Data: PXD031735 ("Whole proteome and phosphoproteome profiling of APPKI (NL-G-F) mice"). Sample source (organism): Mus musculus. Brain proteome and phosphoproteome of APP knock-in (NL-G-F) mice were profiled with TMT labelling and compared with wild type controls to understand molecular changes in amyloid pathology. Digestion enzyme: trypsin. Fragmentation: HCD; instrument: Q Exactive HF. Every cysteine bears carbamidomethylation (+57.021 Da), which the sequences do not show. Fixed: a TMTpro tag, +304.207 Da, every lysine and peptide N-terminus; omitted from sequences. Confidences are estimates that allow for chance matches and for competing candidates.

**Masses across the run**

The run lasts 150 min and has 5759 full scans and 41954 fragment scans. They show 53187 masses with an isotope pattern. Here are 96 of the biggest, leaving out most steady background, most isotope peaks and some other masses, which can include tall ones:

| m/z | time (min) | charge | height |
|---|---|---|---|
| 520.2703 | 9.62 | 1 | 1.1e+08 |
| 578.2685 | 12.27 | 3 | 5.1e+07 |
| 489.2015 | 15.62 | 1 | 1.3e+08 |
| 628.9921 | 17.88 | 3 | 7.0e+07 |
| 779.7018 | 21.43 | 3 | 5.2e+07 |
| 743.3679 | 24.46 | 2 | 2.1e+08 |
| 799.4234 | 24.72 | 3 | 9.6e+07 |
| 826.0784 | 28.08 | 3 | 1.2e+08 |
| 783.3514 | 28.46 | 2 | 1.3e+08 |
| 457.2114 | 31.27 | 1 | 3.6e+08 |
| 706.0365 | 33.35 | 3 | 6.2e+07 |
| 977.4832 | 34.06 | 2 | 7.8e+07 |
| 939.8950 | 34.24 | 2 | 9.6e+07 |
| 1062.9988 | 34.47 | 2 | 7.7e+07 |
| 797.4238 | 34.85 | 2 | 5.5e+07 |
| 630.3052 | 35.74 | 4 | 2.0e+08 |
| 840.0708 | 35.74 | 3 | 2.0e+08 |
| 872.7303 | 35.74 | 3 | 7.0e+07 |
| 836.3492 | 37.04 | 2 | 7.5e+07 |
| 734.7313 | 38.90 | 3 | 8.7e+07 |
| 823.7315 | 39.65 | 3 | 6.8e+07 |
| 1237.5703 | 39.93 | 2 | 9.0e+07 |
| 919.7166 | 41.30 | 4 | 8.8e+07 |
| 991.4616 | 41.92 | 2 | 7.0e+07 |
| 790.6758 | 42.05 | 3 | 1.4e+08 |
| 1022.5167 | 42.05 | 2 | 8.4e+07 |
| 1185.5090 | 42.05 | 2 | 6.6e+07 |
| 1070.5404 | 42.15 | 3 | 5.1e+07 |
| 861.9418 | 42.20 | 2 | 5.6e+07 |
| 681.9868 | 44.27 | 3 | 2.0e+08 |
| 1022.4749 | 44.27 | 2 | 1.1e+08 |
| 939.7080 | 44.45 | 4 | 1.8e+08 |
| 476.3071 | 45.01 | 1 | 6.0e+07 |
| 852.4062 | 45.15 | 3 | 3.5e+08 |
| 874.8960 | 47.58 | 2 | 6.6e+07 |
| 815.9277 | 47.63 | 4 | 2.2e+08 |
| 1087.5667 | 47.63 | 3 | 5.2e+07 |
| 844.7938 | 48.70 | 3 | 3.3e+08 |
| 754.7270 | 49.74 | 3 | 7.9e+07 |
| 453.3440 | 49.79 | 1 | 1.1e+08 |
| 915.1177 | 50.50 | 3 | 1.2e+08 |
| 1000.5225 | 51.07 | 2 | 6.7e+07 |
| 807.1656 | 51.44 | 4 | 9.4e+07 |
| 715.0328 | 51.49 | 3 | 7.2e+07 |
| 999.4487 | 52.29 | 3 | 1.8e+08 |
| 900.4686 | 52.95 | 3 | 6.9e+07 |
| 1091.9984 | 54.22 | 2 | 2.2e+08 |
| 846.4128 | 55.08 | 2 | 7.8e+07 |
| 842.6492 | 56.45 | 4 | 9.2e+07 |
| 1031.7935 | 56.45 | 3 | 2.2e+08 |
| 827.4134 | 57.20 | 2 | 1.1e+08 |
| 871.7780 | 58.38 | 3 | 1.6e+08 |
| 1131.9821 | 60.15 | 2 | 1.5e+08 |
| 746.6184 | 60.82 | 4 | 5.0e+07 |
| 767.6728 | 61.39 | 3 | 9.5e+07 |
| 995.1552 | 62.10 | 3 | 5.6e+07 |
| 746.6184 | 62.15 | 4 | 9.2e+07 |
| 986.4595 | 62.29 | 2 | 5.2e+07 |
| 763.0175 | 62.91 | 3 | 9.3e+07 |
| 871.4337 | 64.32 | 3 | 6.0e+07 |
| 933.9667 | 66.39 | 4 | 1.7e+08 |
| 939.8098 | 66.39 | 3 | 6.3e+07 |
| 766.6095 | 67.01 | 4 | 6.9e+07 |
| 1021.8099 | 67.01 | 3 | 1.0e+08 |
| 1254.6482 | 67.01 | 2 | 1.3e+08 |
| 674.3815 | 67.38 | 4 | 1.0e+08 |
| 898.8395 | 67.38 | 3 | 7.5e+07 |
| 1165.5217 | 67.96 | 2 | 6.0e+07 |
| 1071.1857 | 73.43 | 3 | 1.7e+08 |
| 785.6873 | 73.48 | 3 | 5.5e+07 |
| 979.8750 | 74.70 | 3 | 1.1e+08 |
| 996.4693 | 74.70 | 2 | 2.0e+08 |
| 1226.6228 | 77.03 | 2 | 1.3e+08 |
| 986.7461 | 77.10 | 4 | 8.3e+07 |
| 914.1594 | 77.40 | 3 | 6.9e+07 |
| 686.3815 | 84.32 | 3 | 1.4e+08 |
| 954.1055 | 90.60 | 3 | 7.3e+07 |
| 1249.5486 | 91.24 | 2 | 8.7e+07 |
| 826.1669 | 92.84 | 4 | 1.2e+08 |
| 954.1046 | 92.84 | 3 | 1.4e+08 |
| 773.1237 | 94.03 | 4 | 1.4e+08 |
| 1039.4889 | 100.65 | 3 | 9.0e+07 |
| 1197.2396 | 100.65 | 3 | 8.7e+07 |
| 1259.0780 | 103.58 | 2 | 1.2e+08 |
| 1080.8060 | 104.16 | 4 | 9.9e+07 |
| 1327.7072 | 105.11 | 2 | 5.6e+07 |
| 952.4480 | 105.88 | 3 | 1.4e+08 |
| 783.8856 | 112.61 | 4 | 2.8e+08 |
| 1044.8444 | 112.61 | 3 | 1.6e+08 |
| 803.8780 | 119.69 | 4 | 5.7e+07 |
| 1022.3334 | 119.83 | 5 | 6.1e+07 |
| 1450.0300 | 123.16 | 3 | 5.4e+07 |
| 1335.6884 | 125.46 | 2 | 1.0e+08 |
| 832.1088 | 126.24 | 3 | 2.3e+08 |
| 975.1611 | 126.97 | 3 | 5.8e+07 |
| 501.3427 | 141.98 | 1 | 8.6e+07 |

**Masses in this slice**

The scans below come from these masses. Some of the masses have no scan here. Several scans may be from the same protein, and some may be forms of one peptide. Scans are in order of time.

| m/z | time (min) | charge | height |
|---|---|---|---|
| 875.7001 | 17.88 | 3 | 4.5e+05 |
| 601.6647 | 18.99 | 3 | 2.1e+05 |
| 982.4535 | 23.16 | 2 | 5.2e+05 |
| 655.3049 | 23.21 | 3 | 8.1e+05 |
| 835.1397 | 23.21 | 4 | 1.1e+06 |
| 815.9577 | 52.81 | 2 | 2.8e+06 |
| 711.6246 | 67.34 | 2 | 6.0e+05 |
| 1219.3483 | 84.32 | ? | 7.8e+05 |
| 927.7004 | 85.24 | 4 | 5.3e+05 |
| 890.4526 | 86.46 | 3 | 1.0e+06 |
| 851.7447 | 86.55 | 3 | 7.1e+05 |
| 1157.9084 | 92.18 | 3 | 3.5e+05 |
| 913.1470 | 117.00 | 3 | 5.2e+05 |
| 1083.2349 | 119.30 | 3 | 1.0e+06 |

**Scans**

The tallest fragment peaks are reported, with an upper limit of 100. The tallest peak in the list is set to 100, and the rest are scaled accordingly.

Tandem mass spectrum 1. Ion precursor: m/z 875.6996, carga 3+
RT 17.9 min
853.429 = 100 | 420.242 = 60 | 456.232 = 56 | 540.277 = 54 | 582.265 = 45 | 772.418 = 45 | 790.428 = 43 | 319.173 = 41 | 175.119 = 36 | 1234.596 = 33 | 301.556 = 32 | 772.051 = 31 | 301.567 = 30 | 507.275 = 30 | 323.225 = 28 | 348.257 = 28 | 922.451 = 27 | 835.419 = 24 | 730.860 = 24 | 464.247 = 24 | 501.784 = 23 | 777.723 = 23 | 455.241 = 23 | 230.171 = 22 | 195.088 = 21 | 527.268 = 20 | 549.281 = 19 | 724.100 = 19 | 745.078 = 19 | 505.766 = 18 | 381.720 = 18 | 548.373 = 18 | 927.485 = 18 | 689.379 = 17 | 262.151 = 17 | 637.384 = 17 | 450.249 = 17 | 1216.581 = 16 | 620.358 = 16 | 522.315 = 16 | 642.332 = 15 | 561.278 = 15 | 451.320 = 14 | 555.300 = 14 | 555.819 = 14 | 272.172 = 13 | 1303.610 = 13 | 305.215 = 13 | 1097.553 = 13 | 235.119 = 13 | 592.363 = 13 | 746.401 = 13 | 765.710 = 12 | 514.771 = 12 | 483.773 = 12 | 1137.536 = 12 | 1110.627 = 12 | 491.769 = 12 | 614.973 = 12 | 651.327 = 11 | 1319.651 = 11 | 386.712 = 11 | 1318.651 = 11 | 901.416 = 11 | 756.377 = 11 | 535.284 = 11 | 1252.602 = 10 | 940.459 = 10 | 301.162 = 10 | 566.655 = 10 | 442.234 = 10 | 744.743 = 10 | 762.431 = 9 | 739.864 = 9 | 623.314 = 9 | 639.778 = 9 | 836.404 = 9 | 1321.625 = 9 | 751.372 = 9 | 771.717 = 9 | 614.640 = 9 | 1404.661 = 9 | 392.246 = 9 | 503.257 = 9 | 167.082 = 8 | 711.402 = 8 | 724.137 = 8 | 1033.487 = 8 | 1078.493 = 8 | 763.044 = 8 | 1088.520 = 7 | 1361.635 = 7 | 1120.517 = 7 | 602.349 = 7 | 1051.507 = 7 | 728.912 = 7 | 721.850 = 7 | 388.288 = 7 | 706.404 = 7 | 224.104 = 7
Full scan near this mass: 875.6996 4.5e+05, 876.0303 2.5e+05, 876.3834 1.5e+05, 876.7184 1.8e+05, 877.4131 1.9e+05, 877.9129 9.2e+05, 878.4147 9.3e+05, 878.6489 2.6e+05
Top hit: DSLS(+79.97)THTS(+79.97)PSQS(+79.97)PNSVHGSR (25%); DSLS(+79.97)THT(+79.97)SPSQS(+79.97)PNSVHGSR (15%); DSLST(+79.97)HTS(+79.97)PSQS(+79.97)PNSVHGSR (15%); DSLS(+79.97)THT(+79.97)S(+79.97)PSQSPNSVHGSR (10%)
The peaks do not settle the modification site.
Protein: Rabenosyn-5 (Rbsn, Q80Y56), if the peptide is right
Fragment annotation (first sequence): 175.12 [y1] | 262.15 [y2] | 301.16 [y3-H2O] | 305.22 [cleaved tag] | 319.17 [y3] | 392.25 [a1] | 420.24 [b1] | 456.23 [y4] | 464.25 [b6-H3PO4²⁺] | 507.28 [b2] | 514.77 [b7-H3PO4²⁺] | 555.30 [y5] | 592.36 [a3] | 602.35 [b3-H2O] | 620.36 [b3] | 642.33 [y6] | 689.38 [b4-H3PO4] | 756.38 [y7] | 790.43 [b5-H3PO4] | 835.42 [y8-H2O] | 836.40 [y8-NH3] | 853.43 [y8] | 922.45 [y9-H3PO4] | 927.49 [b6-H3PO4] | 1137.54 [y11-H3PO4] | 1234.60 [y12-H3PO4]

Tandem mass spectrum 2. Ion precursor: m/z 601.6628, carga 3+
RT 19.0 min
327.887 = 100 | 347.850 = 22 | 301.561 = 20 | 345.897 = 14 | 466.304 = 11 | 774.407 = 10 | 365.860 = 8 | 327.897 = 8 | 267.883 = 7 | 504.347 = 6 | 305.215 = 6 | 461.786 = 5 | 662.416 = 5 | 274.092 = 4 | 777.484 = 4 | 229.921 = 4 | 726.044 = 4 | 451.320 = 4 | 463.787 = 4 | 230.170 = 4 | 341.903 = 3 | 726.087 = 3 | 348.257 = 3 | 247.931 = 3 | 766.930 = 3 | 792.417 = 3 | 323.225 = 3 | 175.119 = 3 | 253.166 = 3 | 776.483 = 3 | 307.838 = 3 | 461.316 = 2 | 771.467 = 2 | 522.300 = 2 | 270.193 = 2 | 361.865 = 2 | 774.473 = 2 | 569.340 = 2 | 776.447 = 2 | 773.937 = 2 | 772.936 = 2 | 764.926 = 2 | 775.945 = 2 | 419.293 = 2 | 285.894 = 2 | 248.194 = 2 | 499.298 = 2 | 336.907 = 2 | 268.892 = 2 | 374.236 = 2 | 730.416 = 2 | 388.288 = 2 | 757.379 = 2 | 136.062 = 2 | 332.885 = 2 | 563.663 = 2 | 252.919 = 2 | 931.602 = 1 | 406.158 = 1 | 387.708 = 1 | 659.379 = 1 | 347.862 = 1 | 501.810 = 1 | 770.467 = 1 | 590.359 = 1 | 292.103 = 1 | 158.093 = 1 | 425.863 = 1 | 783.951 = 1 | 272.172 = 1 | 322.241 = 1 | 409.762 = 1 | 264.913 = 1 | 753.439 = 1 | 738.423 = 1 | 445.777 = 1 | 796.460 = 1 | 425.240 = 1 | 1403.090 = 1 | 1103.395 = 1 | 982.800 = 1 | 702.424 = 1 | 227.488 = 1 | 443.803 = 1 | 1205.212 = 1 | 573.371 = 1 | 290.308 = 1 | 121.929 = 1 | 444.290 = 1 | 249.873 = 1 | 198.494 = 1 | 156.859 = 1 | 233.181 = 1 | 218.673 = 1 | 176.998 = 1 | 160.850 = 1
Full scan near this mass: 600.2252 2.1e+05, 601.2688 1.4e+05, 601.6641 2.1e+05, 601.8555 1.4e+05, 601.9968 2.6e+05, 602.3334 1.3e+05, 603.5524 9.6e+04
Top hit: RES(+79.97)DIRPNK (90%)
Protein: [F-actin]-monooxygenase MICAL2 (Mical2, Q8BML1)
Fragment annotation: 305.22 [cleaved tag] | 387.71 [b4-H3PO4²⁺] | 409.76 [y4²⁺] | 451.32 [y1] | 461.32 [b1] | 466.30 [y5²⁺] | 522.30 [b6-H3PO4²⁺] | 590.36 [b2] | 659.38 [b3-H3PO4] | 662.42 [y3] | 774.41 [b4-H3PO4] | 931.60 [y5]

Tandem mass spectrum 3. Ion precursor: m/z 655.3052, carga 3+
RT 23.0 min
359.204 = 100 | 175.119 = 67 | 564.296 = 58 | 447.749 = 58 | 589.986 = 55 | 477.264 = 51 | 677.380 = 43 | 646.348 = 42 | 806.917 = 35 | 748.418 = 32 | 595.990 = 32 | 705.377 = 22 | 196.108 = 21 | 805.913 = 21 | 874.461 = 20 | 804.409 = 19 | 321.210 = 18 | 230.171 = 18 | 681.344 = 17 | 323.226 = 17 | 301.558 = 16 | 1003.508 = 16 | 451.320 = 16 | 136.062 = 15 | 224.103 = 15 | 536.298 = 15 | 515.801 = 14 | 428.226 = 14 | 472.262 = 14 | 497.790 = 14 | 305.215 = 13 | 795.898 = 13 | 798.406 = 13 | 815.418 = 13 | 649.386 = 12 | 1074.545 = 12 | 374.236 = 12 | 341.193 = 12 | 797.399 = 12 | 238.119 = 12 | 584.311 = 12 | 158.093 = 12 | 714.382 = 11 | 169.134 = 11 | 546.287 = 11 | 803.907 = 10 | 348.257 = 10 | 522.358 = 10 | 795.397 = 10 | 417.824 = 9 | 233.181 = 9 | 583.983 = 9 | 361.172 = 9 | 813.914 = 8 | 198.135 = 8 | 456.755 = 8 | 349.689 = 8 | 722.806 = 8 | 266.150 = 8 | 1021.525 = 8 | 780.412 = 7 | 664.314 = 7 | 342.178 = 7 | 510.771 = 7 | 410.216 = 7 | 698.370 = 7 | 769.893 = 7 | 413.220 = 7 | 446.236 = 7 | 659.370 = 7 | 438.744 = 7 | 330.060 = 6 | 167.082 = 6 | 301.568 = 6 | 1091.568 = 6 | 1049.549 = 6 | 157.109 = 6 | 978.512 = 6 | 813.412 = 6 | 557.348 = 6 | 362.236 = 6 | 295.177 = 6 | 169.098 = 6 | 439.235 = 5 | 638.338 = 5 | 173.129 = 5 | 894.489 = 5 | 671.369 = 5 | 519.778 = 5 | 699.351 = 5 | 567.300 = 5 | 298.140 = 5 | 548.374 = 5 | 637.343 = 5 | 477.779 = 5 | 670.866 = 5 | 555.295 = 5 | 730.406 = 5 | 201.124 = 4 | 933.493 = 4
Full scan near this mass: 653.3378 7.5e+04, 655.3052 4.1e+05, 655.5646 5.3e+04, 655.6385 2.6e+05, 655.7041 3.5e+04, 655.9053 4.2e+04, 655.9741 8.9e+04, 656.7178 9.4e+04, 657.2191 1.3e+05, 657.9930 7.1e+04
Top hit: GDSLAGS(+79.97)PVNRS(+79.97)PSR (98%)
Protein: Metal transporter (Cnnm1, A0A286YDL2)
Fragment annotation: 157.11 [y1-H2O] | 158.09 [y1-NH3] | 175.12 [y1] | 305.22 [cleaved tag] | 341.19 [y3-H2O] | 342.18 [y3-NH3] | 349.69 [y6-H3PO4²⁺] | 359.20 [y3] | 362.24 [b1] | 428.23 [y4-H3PO4] | 447.75 [y8-H3PO4²⁺] | 477.26 [b2] | 536.30 [a3] | 546.29 [b3-H2O] | 564.30 [b3] | 649.39 [a4] | 659.37 [b4-H2O] | 670.87 [b11-H3PO4²⁺] | 671.37 [b11-H3PO4²⁺ isotope] | 677.38 [b4] | 698.37 [y6-H3PO4] | 730.41 [b5-H2O] | 748.42 [b5] | 874.46 [b7-H3PO4] | 894.49 [y8-H3PO4]

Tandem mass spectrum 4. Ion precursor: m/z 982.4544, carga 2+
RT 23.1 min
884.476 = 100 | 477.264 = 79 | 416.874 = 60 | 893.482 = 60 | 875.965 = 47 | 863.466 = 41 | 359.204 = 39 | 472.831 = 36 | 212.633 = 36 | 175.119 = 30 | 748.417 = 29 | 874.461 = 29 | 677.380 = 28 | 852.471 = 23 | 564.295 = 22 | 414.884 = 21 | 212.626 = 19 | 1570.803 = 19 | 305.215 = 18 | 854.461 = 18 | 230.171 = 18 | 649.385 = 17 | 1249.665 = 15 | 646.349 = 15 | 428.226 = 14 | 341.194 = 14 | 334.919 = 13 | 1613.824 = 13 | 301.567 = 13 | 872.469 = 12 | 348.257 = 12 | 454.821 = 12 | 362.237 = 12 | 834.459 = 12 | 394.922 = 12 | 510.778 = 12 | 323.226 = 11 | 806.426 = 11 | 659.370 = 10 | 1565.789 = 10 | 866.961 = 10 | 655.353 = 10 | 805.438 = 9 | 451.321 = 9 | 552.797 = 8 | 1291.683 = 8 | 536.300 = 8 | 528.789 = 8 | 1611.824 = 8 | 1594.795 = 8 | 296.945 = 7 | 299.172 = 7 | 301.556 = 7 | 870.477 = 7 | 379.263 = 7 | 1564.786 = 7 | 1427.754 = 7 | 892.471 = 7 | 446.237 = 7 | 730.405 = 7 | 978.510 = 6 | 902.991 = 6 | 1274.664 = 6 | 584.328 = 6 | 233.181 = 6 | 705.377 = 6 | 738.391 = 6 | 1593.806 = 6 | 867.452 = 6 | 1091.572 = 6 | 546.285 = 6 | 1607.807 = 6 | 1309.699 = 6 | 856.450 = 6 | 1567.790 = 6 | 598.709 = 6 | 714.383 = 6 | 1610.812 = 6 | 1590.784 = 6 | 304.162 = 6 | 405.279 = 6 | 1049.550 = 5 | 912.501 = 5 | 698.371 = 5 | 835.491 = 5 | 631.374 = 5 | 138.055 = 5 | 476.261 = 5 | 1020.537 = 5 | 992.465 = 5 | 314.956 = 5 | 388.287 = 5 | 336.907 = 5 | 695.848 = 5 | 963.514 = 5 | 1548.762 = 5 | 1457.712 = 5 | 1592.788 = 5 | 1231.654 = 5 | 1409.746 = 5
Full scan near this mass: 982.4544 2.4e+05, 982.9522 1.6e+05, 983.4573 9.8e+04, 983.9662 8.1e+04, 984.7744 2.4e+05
Same neutral mass as scan 3, in a different charge state and at about the same time. The peaks in common include scan 3's b1, b2, b3, b4, b5, y1 and y3.
Top hit: GDSLAGS(+79.97)PVNRS(+79.97)PSR (90%); GDSLAGS(+79.97)PVNRSPS(+79.97)R (5%)
The peaks do not settle the modification site.
Protein: Metal transporter (Cnnm1, A0A286YDL2)
Fragment annotation (first sequence): 175.12 [y1] | 305.22 [cleaved tag] | 341.19 [y3-H2O] | 359.20 [y3] | 362.24 [b1] | 428.23 [y4-H3PO4] | 477.26 [b2] | 536.30 [a3] | 546.29 [b3-H2O] | 564.30 [b3] | 584.33 [y5-H3PO4] | 649.39 [a4] | 659.37 [b4-H2O] | 677.38 [b4] | 698.37 [y6-H3PO4] | 730.41 [b5-H2O] | 748.42 [b5] | 805.44 [b6] | 874.46 [b7-H3PO4] | 992.47 [y8]

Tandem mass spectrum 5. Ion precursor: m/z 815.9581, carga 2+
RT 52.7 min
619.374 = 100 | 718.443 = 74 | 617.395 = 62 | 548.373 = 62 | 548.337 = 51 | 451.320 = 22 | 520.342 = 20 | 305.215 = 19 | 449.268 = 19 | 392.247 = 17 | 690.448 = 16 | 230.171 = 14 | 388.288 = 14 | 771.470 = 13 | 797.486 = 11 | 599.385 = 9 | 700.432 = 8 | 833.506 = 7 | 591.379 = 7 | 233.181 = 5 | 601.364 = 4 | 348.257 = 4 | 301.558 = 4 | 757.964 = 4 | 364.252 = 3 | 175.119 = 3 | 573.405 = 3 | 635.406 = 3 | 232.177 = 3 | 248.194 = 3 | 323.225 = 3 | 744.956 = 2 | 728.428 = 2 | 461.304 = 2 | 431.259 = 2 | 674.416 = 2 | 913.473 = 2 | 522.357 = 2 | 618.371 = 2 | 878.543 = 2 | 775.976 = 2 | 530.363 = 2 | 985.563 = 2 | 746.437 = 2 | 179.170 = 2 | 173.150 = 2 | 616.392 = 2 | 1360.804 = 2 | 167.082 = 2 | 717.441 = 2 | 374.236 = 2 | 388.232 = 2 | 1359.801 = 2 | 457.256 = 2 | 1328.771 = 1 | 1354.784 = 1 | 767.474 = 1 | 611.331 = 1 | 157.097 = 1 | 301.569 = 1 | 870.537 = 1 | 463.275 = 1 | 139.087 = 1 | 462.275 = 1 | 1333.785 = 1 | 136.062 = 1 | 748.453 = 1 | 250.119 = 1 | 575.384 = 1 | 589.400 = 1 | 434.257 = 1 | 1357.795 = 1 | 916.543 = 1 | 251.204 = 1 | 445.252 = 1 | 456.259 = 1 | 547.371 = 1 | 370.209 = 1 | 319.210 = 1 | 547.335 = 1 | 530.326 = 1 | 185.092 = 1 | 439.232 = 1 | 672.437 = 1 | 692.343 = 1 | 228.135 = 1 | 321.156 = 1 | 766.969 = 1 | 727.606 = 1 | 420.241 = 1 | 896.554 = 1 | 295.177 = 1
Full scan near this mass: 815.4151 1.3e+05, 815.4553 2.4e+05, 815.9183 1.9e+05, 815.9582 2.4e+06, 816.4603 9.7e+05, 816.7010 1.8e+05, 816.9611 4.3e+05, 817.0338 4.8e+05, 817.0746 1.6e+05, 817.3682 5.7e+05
Top hit: SGVAVPTS(+79.97)PK (95%)
Protein: Programmed cell death protein 4 (Pdcd4, Q61823)
Fragment annotation: 157.10 [internal GV] | 228.14 [internal GVA] | 305.22 [cleaved tag] | 364.25 [a1] | 392.25 [b1] | 431.26 [b2-H2O] | 449.27 [b2] | 451.32 [y1] | 520.34 [a3] | 530.33 [b3-H2O] | 530.36 [y2-H2O] | 548.34 [b3] | 548.37 [y2] | 591.38 [a4] | 601.36 [b4-H2O] | 611.33 [y9-H2O²⁺] | 617.40 [y3-H3PO4] | 619.37 [b4] | 690.45 [a5] | 700.43 [b5-H2O] | 718.44 [b5] | 766.97 [parent-H3PO4²⁺] | 767.47 [parent-H3PO4²⁺ isotope] | 797.49 [b6-H2O] | 913.47 [y5] | 916.54 [b7] | 985.56 [b8-H3PO4]

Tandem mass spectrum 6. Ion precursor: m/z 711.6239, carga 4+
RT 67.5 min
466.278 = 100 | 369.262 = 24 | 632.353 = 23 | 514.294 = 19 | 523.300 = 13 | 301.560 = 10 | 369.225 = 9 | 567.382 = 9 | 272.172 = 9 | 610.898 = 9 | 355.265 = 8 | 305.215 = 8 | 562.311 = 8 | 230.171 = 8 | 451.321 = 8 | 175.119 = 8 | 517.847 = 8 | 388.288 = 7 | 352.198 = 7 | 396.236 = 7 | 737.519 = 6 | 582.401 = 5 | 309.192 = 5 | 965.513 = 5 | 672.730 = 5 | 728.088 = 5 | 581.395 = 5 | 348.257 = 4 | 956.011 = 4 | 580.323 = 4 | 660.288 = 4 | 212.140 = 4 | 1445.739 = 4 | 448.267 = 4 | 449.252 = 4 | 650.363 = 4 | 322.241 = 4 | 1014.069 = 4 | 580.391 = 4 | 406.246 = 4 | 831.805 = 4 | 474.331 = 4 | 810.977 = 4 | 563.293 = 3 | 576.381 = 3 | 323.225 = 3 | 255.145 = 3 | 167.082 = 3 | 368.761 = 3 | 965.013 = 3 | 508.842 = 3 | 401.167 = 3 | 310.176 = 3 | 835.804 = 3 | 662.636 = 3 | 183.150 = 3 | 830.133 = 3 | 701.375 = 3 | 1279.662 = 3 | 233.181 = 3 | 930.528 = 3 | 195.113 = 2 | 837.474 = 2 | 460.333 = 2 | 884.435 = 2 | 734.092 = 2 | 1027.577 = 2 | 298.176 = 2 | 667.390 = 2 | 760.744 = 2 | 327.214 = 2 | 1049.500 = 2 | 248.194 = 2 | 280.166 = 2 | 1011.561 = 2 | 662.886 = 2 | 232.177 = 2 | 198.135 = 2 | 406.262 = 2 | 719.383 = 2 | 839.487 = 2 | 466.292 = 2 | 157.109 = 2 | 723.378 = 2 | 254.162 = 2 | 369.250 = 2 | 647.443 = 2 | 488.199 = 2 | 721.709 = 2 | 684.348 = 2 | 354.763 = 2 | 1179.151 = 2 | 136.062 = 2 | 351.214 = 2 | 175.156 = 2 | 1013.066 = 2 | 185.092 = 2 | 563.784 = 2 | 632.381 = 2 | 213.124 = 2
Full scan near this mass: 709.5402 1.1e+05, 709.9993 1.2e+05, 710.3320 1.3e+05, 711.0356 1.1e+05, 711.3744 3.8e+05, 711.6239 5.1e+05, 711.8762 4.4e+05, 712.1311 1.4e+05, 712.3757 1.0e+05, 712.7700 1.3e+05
Top hit: KPLSVS(+79.97)PSTDGLRS(+79.97)PSPPPR (55%); KPLSVS(+79.97)PSTDGLRSPS(+79.97)PPPR (25%); KPLSVSPS(+79.97)TDGLRS(+79.97)PSPPPR (5%)
The peaks do not settle the modification site.
Protein: Isoform 2 of Sorbin and SH3 domain-containing protein 2 (Sorbs2, Q3UTJ2-2) (or a close relative)
Fragment annotation (first sequence): 157.11 [y1-H2O] | 167.08 [internal PS-H2O] | 175.12 [y1] | 185.09 [internal PS] | 195.11 [internal PP] | 254.16 [y2-H2O] | 255.15 [y2-NH3] | 272.17 [y2] | 280.17 [internal PLS-H2O] | 298.18 [internal PLS] | 305.22 [cleaved tag] | 327.21 [internal GLR] | 351.21 [y3-H2O] | 352.20 [y3-NH3] | 369.23 [y3] | 369.26 [b1²⁺] | 401.17 [internal PSTD] | 448.27 [y4-H2O] | 449.25 [y4-NH3] | 466.28 [y4] | 474.33 [b3²⁺] | 508.84 [b4-H2O²⁺] | 517.85 [b4²⁺] | 523.30 [y10-H3PO4²⁺] | 567.38 [b5²⁺] | 632.35 [y6-H2O] | 650.36 [y6] | 719.38 [y7-H3PO4] | 723.38 [y14-H3PO4²⁺] | 737.52 [b1] | 1014.07 [b13²⁺]

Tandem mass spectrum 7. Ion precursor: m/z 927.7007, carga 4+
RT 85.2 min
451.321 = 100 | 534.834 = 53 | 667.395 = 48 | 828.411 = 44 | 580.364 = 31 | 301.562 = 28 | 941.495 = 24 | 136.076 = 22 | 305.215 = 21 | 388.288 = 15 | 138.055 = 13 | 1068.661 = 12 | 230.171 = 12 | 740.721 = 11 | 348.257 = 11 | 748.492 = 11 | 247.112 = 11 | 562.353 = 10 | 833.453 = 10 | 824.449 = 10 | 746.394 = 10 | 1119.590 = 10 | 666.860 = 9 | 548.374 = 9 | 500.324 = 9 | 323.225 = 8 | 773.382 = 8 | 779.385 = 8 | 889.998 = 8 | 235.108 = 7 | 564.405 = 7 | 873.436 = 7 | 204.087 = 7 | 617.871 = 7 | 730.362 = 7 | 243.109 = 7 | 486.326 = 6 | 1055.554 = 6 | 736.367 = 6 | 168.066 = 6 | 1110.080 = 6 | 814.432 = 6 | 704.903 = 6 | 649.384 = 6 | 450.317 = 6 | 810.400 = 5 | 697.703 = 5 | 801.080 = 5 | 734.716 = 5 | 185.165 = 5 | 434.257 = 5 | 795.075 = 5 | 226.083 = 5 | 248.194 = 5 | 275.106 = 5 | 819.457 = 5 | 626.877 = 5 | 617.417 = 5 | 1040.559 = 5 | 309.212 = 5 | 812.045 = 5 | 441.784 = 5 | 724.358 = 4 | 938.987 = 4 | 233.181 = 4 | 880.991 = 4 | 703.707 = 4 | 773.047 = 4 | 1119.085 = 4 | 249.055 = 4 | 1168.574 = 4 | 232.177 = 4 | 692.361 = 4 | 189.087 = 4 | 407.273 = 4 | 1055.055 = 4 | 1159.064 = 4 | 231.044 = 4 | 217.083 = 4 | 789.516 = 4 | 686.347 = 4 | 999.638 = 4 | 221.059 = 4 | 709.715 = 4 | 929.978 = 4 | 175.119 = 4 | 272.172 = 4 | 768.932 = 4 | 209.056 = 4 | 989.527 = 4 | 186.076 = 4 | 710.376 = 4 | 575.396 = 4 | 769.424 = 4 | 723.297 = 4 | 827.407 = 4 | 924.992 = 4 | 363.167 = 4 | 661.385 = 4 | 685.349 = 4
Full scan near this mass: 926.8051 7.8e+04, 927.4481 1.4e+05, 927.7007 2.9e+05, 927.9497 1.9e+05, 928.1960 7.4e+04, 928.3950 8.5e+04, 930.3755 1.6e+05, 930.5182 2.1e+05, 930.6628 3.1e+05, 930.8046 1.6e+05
Top hit: RRPVSVS(+79.97)PS(+79.97)SSQEISEN(+0.98)QYAVICSEK isolated at M+1 (40%); RRPVSVS(+79.97)PS(+79.97)SSQEISENQ(+0.98)YAVICSEK isolated at M+1 (15%); RRPVSVS(+79.97)PS(+79.97)SSQEISENQYAVICSEK isolated at M+2 (15%); RRPVSVS(+79.97)PSS(+79.97)SQEISENQYAVICSEK isolated at M+2 (15%)
Protein: Syntaxin-binding protein 5 (Stxbp5, Q8K400)
Fragment annotation (first sequence): 136.08 [immonium Y] | 305.22 [cleaved tag] | 309.21 [b2²⁺] | 363.17 [internal QYA] | 407.27 [b4²⁺] | 441.78 [b5-H2O²⁺] | 451.32 [y1] | 500.32 [b6²⁺] | 534.83 [b7-H3PO4²⁺] | 562.35 [y2-H2O] | 580.36 [y2] | 617.42 [b2] | 649.38 [y3-H2O] | 666.86 [b9-H3PO4²⁺] | 667.40 [y3] | 692.36 [y9-H2O²⁺] | 710.38 [b10-H3PO4²⁺] | 810.40 [y4-NH3] | 812.05 [b18³⁺] | 938.99 [b14-H3PO4²⁺] | 999.64 [b6] | 1068.66 [b7-H3PO4] | 1168.57 [b18-H3PO4²⁺]

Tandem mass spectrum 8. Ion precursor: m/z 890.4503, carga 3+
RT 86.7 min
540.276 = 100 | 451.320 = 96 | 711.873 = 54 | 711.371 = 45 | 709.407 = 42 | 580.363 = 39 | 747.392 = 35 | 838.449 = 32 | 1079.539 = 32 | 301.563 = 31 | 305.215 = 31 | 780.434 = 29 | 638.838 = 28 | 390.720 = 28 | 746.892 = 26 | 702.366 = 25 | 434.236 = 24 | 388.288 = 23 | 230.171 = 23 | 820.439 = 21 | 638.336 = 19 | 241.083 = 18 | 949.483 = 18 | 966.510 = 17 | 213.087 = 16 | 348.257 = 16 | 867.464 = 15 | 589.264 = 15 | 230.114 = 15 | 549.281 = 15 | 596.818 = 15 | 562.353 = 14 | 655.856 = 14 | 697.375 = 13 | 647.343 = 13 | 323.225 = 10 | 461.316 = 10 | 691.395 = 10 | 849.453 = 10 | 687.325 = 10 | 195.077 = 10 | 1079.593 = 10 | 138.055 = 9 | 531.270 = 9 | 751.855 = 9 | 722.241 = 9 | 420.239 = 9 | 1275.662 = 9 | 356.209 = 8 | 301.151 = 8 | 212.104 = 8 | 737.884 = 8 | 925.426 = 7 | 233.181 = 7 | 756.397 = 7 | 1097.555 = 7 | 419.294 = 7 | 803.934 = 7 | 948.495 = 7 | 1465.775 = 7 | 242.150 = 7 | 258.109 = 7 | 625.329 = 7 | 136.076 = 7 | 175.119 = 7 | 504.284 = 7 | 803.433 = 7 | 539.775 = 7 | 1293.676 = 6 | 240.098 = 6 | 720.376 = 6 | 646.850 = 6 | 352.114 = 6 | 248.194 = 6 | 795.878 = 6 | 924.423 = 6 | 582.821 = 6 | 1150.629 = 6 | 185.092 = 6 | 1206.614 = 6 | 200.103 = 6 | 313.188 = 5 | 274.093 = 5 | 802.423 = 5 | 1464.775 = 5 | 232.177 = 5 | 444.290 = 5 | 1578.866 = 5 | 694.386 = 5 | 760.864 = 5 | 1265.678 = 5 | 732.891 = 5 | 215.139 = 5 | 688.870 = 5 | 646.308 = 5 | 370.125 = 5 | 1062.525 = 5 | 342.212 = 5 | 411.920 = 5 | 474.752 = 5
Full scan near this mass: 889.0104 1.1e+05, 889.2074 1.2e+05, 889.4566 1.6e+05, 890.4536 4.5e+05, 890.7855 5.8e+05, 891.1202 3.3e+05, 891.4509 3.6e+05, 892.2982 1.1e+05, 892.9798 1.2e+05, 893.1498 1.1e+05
Top hit: RSYS(+79.97)SPDITQALQEEEK (90%); RSYSS(+79.97)PDITQALQEEEK (10%)
The peaks do not settle the modification site.
Protein: Ubiquitin carboxyl-terminal hydrolase 8 (Usp8, Q80U87)
Fragment annotation (first sequence): 136.08 [immonium Y] | 185.09 [internal SP] | 200.10 [internal QA] | 212.10 [internal TQ-H2O] | 213.09 [internal PD] | 215.14 [internal IT] | 230.11 [internal TQ] | 240.10 [internal QE-H2O] | 242.15 [internal LQ] | 258.11 [internal QE] | 301.15 [internal TQA] | 305.22 [cleaved tag] | 313.19 [internal QAL] | 356.21 [b3²⁺] | 390.72 [b4-H3PO4²⁺] | 434.24 [b5-H3PO4²⁺] | 451.32 [y1] | 461.32 [b1] | 474.75 [y5-H2O²⁺] | 540.28 [b7-H3PO4²⁺] | 562.35 [y2-H2O] | 580.36 [y2] | 589.26 [b7²⁺] | 596.82 [b8-H3PO4²⁺] | 647.34 [b9-H3PO4²⁺] | 687.33 [b9-H2O²⁺] | 691.40 [y3-H2O] | 694.39 [b3-NH3] | 709.41 [y3] | 711.37 [b10-H3PO4²⁺] | 711.87 [b10-H3PO4²⁺ isotope] | 746.89 [b11-H3PO4²⁺] | 747.39 [b11-H3PO4²⁺ isotope] | 780.43 [b4-H3PO4] | 795.88 [b11²⁺] | 803.43 [b12-H3PO4²⁺] | 803.93 [b12-H3PO4²⁺ isotope] | 820.44 [y4-H2O] | 838.45 [y4] | 867.46 [b5-H3PO4] | 948.50 [y5-H2O] | 949.48 [y5-NH3] | 966.51 [y5] | 1079.54 [b7-H3PO4] | 1079.59 [y6] | 1150.63 [y7] | 1293.68 [b9-H3PO4]

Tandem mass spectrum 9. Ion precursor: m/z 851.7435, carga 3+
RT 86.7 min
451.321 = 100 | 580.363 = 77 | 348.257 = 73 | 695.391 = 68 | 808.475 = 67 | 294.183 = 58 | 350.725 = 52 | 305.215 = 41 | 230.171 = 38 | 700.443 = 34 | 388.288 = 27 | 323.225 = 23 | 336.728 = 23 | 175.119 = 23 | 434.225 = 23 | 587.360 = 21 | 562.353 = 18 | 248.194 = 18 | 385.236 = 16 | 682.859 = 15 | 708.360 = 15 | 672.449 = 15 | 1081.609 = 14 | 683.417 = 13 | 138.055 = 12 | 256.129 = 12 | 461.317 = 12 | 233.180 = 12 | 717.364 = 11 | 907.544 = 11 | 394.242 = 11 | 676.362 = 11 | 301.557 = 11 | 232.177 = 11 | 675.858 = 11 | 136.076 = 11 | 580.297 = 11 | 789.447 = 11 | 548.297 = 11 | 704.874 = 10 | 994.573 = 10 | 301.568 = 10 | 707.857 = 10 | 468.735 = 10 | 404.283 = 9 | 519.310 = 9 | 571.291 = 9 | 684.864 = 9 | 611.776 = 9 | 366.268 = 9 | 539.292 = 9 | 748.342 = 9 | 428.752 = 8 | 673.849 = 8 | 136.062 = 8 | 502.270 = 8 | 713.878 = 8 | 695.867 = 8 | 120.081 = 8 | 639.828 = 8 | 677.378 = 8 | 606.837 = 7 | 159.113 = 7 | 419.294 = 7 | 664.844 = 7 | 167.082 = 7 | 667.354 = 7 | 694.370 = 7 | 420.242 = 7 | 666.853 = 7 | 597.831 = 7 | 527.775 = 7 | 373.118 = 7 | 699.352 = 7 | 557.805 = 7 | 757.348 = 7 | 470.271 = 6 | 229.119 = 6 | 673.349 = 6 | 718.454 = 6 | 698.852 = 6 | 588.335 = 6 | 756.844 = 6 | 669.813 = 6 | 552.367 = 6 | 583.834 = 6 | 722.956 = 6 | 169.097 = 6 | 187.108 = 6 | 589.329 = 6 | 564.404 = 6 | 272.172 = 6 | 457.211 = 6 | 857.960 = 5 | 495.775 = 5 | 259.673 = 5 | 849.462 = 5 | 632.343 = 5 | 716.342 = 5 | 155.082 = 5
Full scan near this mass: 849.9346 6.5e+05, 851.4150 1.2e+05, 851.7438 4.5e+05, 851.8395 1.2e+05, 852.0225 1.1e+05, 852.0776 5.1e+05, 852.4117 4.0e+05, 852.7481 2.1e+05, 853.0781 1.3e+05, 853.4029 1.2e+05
Top hit: RGS(+79.97)IS(+79.97)SM(+15.99)SSVSSVLDEK (45%); RGS(+79.97)ISSM(+15.99)S(+79.97)SVSSVLDEK (20%); RGS(+79.97)ISSM(+15.99)SS(+79.97)VSSVLDEK (20%); RGS(+79.97)ISS(+79.97)M(+15.99)SSVSSVLDEK (15%)
The peaks do not settle the modification site.
Protein: Rabenosyn-5 (Rbsn, Q80Y56)
Fragment annotation (first sequence): 259.67 [b2²⁺] | 294.18 [b3-H3PO4²⁺] | 305.22 [cleaved tag] | 350.73 [b4-H3PO4²⁺] | 434.23 [b5-H3PO4²⁺] | 451.32 [y1] | 461.32 [b1] | 562.35 [y2-H2O] | 580.36 [y2] | 587.36 [b3-H3PO4] | 677.38 [y3-H2O] | 695.39 [y3] | 700.44 [b4-H3PO4] | 808.48 [y4] | 907.54 [y5] | 994.57 [y6] | 1081.61 [y7]

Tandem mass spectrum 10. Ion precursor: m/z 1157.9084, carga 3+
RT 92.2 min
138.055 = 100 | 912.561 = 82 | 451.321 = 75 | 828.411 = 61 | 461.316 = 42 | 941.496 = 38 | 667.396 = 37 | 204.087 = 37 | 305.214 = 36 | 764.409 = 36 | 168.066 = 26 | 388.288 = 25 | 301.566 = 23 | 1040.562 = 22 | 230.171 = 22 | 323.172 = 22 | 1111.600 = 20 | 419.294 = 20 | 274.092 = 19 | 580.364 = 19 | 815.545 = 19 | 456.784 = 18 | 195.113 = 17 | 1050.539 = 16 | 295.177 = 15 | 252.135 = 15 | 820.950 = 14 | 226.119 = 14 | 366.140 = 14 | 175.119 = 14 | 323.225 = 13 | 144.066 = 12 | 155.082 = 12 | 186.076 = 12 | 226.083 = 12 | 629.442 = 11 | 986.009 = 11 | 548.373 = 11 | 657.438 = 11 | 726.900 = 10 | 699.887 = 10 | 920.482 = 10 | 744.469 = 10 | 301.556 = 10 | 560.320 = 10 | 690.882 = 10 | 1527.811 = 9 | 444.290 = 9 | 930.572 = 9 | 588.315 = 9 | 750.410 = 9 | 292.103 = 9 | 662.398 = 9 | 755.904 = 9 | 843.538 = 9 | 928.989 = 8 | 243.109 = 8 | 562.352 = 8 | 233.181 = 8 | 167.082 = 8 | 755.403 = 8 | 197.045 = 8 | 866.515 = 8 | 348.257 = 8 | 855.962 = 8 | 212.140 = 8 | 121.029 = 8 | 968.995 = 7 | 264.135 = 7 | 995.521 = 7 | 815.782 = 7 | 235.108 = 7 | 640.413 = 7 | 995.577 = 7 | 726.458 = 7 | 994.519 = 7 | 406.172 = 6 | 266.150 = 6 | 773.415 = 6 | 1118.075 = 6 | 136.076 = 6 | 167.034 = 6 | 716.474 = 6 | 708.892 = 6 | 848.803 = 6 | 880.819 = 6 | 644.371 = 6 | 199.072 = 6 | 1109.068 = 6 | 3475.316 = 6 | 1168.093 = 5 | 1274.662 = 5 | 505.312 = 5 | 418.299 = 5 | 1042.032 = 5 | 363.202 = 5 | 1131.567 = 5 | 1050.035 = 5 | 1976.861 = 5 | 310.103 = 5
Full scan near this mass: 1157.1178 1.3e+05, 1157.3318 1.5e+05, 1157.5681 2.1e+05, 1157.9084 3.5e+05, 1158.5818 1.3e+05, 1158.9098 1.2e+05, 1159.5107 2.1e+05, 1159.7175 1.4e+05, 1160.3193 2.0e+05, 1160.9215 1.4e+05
Top hit: RPVSVS(+79.97)PSSSQEISENQYAVICSEK isolated at M+2 (98%)
Protein: Syntaxin-binding protein 5 (Stxbp5, Q8K400)
Fragment annotation: 136.08 [immonium Y] | 305.21 [cleaved tag] | 406.17 [internal NQY] | 451.32 [y1] | 456.78 [b6-H3PO4²⁺] | 461.32 [b1] | 505.31 [b7-H3PO4²⁺] | 562.35 [y2-H2O] | 580.36 [y2] | 629.44 [a3] | 640.41 [b3-NH3] | 657.44 [b3] | 667.40 [y3] | 699.89 [b11-H3PO4²⁺] | 716.47 [a4] | 726.46 [b4-H2O] | 744.47 [b4] | 764.41 [b12-H3PO4²⁺] | 815.55 [a5] | 820.95 [b13-H3PO4²⁺] | 843.54 [b5] | 912.56 [b6-H3PO4] | 928.99 [b15-H3PO4²⁺] | 986.01 [b16-H3PO4²⁺] | 1050.04 [b17-H3PO4²⁺] | 1050.54 [b17-H3PO4²⁺ isotope] | 1131.57 [b18-H3PO4²⁺] | 1527.81 [b12-H3PO4]

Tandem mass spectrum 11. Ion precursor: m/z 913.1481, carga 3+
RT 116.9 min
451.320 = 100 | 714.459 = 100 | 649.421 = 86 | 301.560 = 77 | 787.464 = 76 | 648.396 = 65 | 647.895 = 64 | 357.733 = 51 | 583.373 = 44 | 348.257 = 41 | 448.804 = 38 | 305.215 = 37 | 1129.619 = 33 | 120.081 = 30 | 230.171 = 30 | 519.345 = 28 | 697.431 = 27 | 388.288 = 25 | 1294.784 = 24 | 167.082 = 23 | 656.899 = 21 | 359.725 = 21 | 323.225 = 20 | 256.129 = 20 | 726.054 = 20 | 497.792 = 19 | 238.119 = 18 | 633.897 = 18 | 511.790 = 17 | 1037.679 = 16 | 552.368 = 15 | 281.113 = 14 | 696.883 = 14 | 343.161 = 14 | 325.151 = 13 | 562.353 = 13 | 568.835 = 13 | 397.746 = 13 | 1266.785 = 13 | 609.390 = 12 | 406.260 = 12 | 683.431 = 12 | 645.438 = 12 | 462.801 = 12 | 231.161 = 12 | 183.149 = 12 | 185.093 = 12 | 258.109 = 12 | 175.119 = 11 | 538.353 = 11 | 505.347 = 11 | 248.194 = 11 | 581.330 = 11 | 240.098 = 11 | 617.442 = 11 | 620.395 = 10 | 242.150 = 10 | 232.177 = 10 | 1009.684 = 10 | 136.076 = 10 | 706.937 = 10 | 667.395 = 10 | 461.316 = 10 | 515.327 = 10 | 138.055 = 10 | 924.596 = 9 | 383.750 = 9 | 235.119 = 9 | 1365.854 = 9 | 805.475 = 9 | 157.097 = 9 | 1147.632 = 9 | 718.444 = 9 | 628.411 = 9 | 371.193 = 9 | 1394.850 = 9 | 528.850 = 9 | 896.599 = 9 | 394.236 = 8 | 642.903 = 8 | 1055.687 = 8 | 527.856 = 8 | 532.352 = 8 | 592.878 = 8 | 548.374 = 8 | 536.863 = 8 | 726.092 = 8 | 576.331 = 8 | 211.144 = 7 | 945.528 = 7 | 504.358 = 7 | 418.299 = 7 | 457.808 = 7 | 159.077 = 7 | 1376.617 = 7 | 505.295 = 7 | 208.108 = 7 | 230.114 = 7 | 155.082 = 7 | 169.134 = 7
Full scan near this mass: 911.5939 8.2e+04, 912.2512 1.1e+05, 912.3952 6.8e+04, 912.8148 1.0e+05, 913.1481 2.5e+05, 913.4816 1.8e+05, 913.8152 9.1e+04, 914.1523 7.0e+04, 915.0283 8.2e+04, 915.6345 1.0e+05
Top hit: RALS(+79.97)PLLQEVPSASSS(+79.97)PTK isolated at M+1 (90%)
Protein: Protocadherin 17 (Pcdh17, Q5HZI5)
Fragment annotation: 157.10 [internal PS-CO] | 159.08 [internal SA] | 167.08 [internal PS-H2O] | 183.15 [internal PL-CO] | 185.09 [internal PS] | 211.14 [internal PL] | 230.11 [internal QE-CO] | 231.16 [b1²⁺] | 238.12 [internal PSA-H2O] | 240.10 [internal QE-H2O] | 242.15 [internal LQ] | 256.13 [internal PSA] | 258.11 [internal QE] | 305.22 [cleaved tag] | 323.23 [b3²⁺] | 343.16 [internal PSAS] | 357.73 [b4-H3PO4²⁺] | 359.73 [y4-H3PO4²⁺] | 371.19 [internal LQE] | 406.26 [b5-H3PO4²⁺] | 451.32 [y1] | 461.32 [b1] | 462.80 [b6-H3PO4²⁺] | 504.36 [a2] | 511.79 [b6²⁺] | 515.33 [b2-NH3] | 519.35 [b7-H3PO4²⁺] | 532.35 [b2] | 552.37 [y2] | 581.33 [internal PLLQE] | 583.37 [b8-H3PO4²⁺] | 617.44 [a3] | 628.41 [b3-NH3] | 645.44 [b3] | 647.90 [b9-H3PO4²⁺] | 648.40 [b9-H3PO4²⁺ isotope] | 649.42 [y3] | 696.88 [b9²⁺] | 697.43 [b10-H3PO4²⁺] | 714.46 [b4-H3PO4] | 718.44 [y4-H3PO4] | 805.48 [y5-H3PO4] | 924.60 [b6-H3PO4] | 1037.68 [b7-H3PO4] | 1147.63 [y9-H3PO4] | 1294.78 [b9-H3PO4]

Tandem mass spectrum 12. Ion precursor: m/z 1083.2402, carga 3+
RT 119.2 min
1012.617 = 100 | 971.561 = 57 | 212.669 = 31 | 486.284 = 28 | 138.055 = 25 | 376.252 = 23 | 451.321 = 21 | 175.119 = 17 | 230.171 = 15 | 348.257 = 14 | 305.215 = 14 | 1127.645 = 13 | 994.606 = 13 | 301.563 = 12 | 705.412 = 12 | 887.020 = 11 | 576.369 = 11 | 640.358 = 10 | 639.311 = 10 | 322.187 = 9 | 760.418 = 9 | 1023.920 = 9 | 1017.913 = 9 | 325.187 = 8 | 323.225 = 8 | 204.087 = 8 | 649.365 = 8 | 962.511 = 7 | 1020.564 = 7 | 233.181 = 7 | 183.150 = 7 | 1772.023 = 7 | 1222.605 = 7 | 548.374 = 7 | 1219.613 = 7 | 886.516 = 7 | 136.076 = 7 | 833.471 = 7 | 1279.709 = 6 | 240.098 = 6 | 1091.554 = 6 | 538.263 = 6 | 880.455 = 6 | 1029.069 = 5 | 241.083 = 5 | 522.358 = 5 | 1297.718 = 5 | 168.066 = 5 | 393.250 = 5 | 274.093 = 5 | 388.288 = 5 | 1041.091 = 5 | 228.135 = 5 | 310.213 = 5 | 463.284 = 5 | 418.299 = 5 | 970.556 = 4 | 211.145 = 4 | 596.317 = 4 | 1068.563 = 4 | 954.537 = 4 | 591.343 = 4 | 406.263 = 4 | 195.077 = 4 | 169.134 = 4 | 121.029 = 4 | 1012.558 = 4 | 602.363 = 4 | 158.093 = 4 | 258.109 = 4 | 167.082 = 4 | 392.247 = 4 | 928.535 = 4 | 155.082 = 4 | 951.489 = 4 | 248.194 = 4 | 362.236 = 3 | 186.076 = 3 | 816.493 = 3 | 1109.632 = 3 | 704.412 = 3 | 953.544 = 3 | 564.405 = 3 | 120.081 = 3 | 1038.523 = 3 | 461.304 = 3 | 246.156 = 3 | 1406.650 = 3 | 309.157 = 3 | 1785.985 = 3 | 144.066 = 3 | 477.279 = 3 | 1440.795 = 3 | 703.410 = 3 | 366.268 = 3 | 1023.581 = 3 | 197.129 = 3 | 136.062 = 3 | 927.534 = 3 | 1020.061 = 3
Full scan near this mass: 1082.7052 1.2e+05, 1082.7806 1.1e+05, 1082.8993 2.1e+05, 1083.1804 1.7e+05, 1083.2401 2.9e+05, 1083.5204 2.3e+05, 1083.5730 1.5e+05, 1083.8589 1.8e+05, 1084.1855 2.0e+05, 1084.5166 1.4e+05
Top hit: APTTRGT(+79.97)PQT(+79.97)PKDDPVLTLLSNR isolated at M+1 (75%); APT(+79.97)TRGTPQT(+79.97)PKDDPVLTLLSNR isolated at M+1 (5%); APTT(+79.97)RGTPQT(+79.97)PKDDPVLTLLSNR isolated at M+1 (5%)
The peaks do not settle the modification site.
Protein: Metal transporter (Cnnm1, A0A286YDL2)
Fragment annotation (first sequence): 158.09 [y1-NH3] | 175.12 [y1] | 305.22 [cleaved tag] | 310.21 [internal PVL] | 348.26 [a1] | 376.25 [b1] | 486.28 [b7-H3PO4²⁺] | 602.36 [y5] | 639.31 [b9-NH3²⁺] | 703.41 [y6] | 704.41 [y6 isotope] | 760.42 [internal PKDD] | 816.49 [y7] | 886.52 [y13²⁺] | 887.02 [y13²⁺ isotope] | 971.56 [b7-H3PO4] | 994.61 [y9-H2O] | 1012.62 [y9] | 1109.63 [y10-H2O] | 1127.65 [y10] | 1772.02 [y13]

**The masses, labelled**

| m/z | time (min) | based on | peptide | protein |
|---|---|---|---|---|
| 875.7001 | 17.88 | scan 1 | DSLS(+79.97)THTS(+79.97)PSQS(+79.97)PNSVHGSR (only a guess) | Rbsn, if the peptide is right |
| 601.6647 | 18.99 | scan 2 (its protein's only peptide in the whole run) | RES(+79.97)DIRPNK | Mical2 (rests on one peptide) |
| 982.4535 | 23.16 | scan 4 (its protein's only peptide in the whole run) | GDSLAGS(+79.97)PVNRS(+79.97)PSR (site uncertain) | Cnnm1 (rests on one peptide) |
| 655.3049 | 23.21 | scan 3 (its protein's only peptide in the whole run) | GDSLAGS(+79.97)PVNRS(+79.97)PSR | Cnnm1 (rests on one peptide) |
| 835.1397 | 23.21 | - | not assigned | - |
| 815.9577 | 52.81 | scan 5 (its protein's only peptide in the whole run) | SGVAVPTS(+79.97)PK | Pdcd4 (rests on one peptide) |
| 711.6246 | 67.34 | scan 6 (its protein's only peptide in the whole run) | KPLSVS(+79.97)PSTDGLRS(+79.97)PSPPPR (site uncertain) | Sorbs2 (or a close relative) (rests on one peptide) |
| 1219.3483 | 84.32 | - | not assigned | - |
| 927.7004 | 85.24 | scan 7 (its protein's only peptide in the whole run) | RRPVSVS(+79.97)PS(+79.97)SSQEISEN(+0.98)QYAVICSEK isolated at M+1 (modification uncertain) | Stxbp5 (rests on one peptide) |
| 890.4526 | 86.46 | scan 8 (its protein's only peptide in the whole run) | RSYS(+79.97)SPDITQALQEEEK (site uncertain) | Usp8 (rests on one peptide) |
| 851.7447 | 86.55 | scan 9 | RGS(+79.97)IS(+79.97)SM(+15.99)SSVSSVLDEK (site uncertain) | Rbsn |
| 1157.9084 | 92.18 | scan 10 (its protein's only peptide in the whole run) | RPVSVS(+79.97)PSSSQEISENQYAVICSEK isolated at M+2 | Stxbp5 (rests on one peptide) |
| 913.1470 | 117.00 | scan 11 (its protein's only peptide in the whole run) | RALS(+79.97)PLLQEVPSASSS(+79.97)PTK isolated at M+1 | Pcdh17 (rests on one peptide) |
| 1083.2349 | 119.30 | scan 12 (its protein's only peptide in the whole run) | APTTRGT(+79.97)PQT(+79.97)PKDDPVLTLLSNR isolated at M+1 (site uncertain) | Cnnm1 (rests on one peptide) |

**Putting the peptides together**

- Scans 3, 4 and 12: 2 peptides of Metal transporter (Cnnm1, A0A286YDL2). These scans cover residues 739-753 and 836-858 of its 972 residues.
- Scans 7 and 10: 2 peptides of Syntaxin-binding protein 5 (Stxbp5, Q8K400). These scans cover residues 897-922 of its 1152 residues.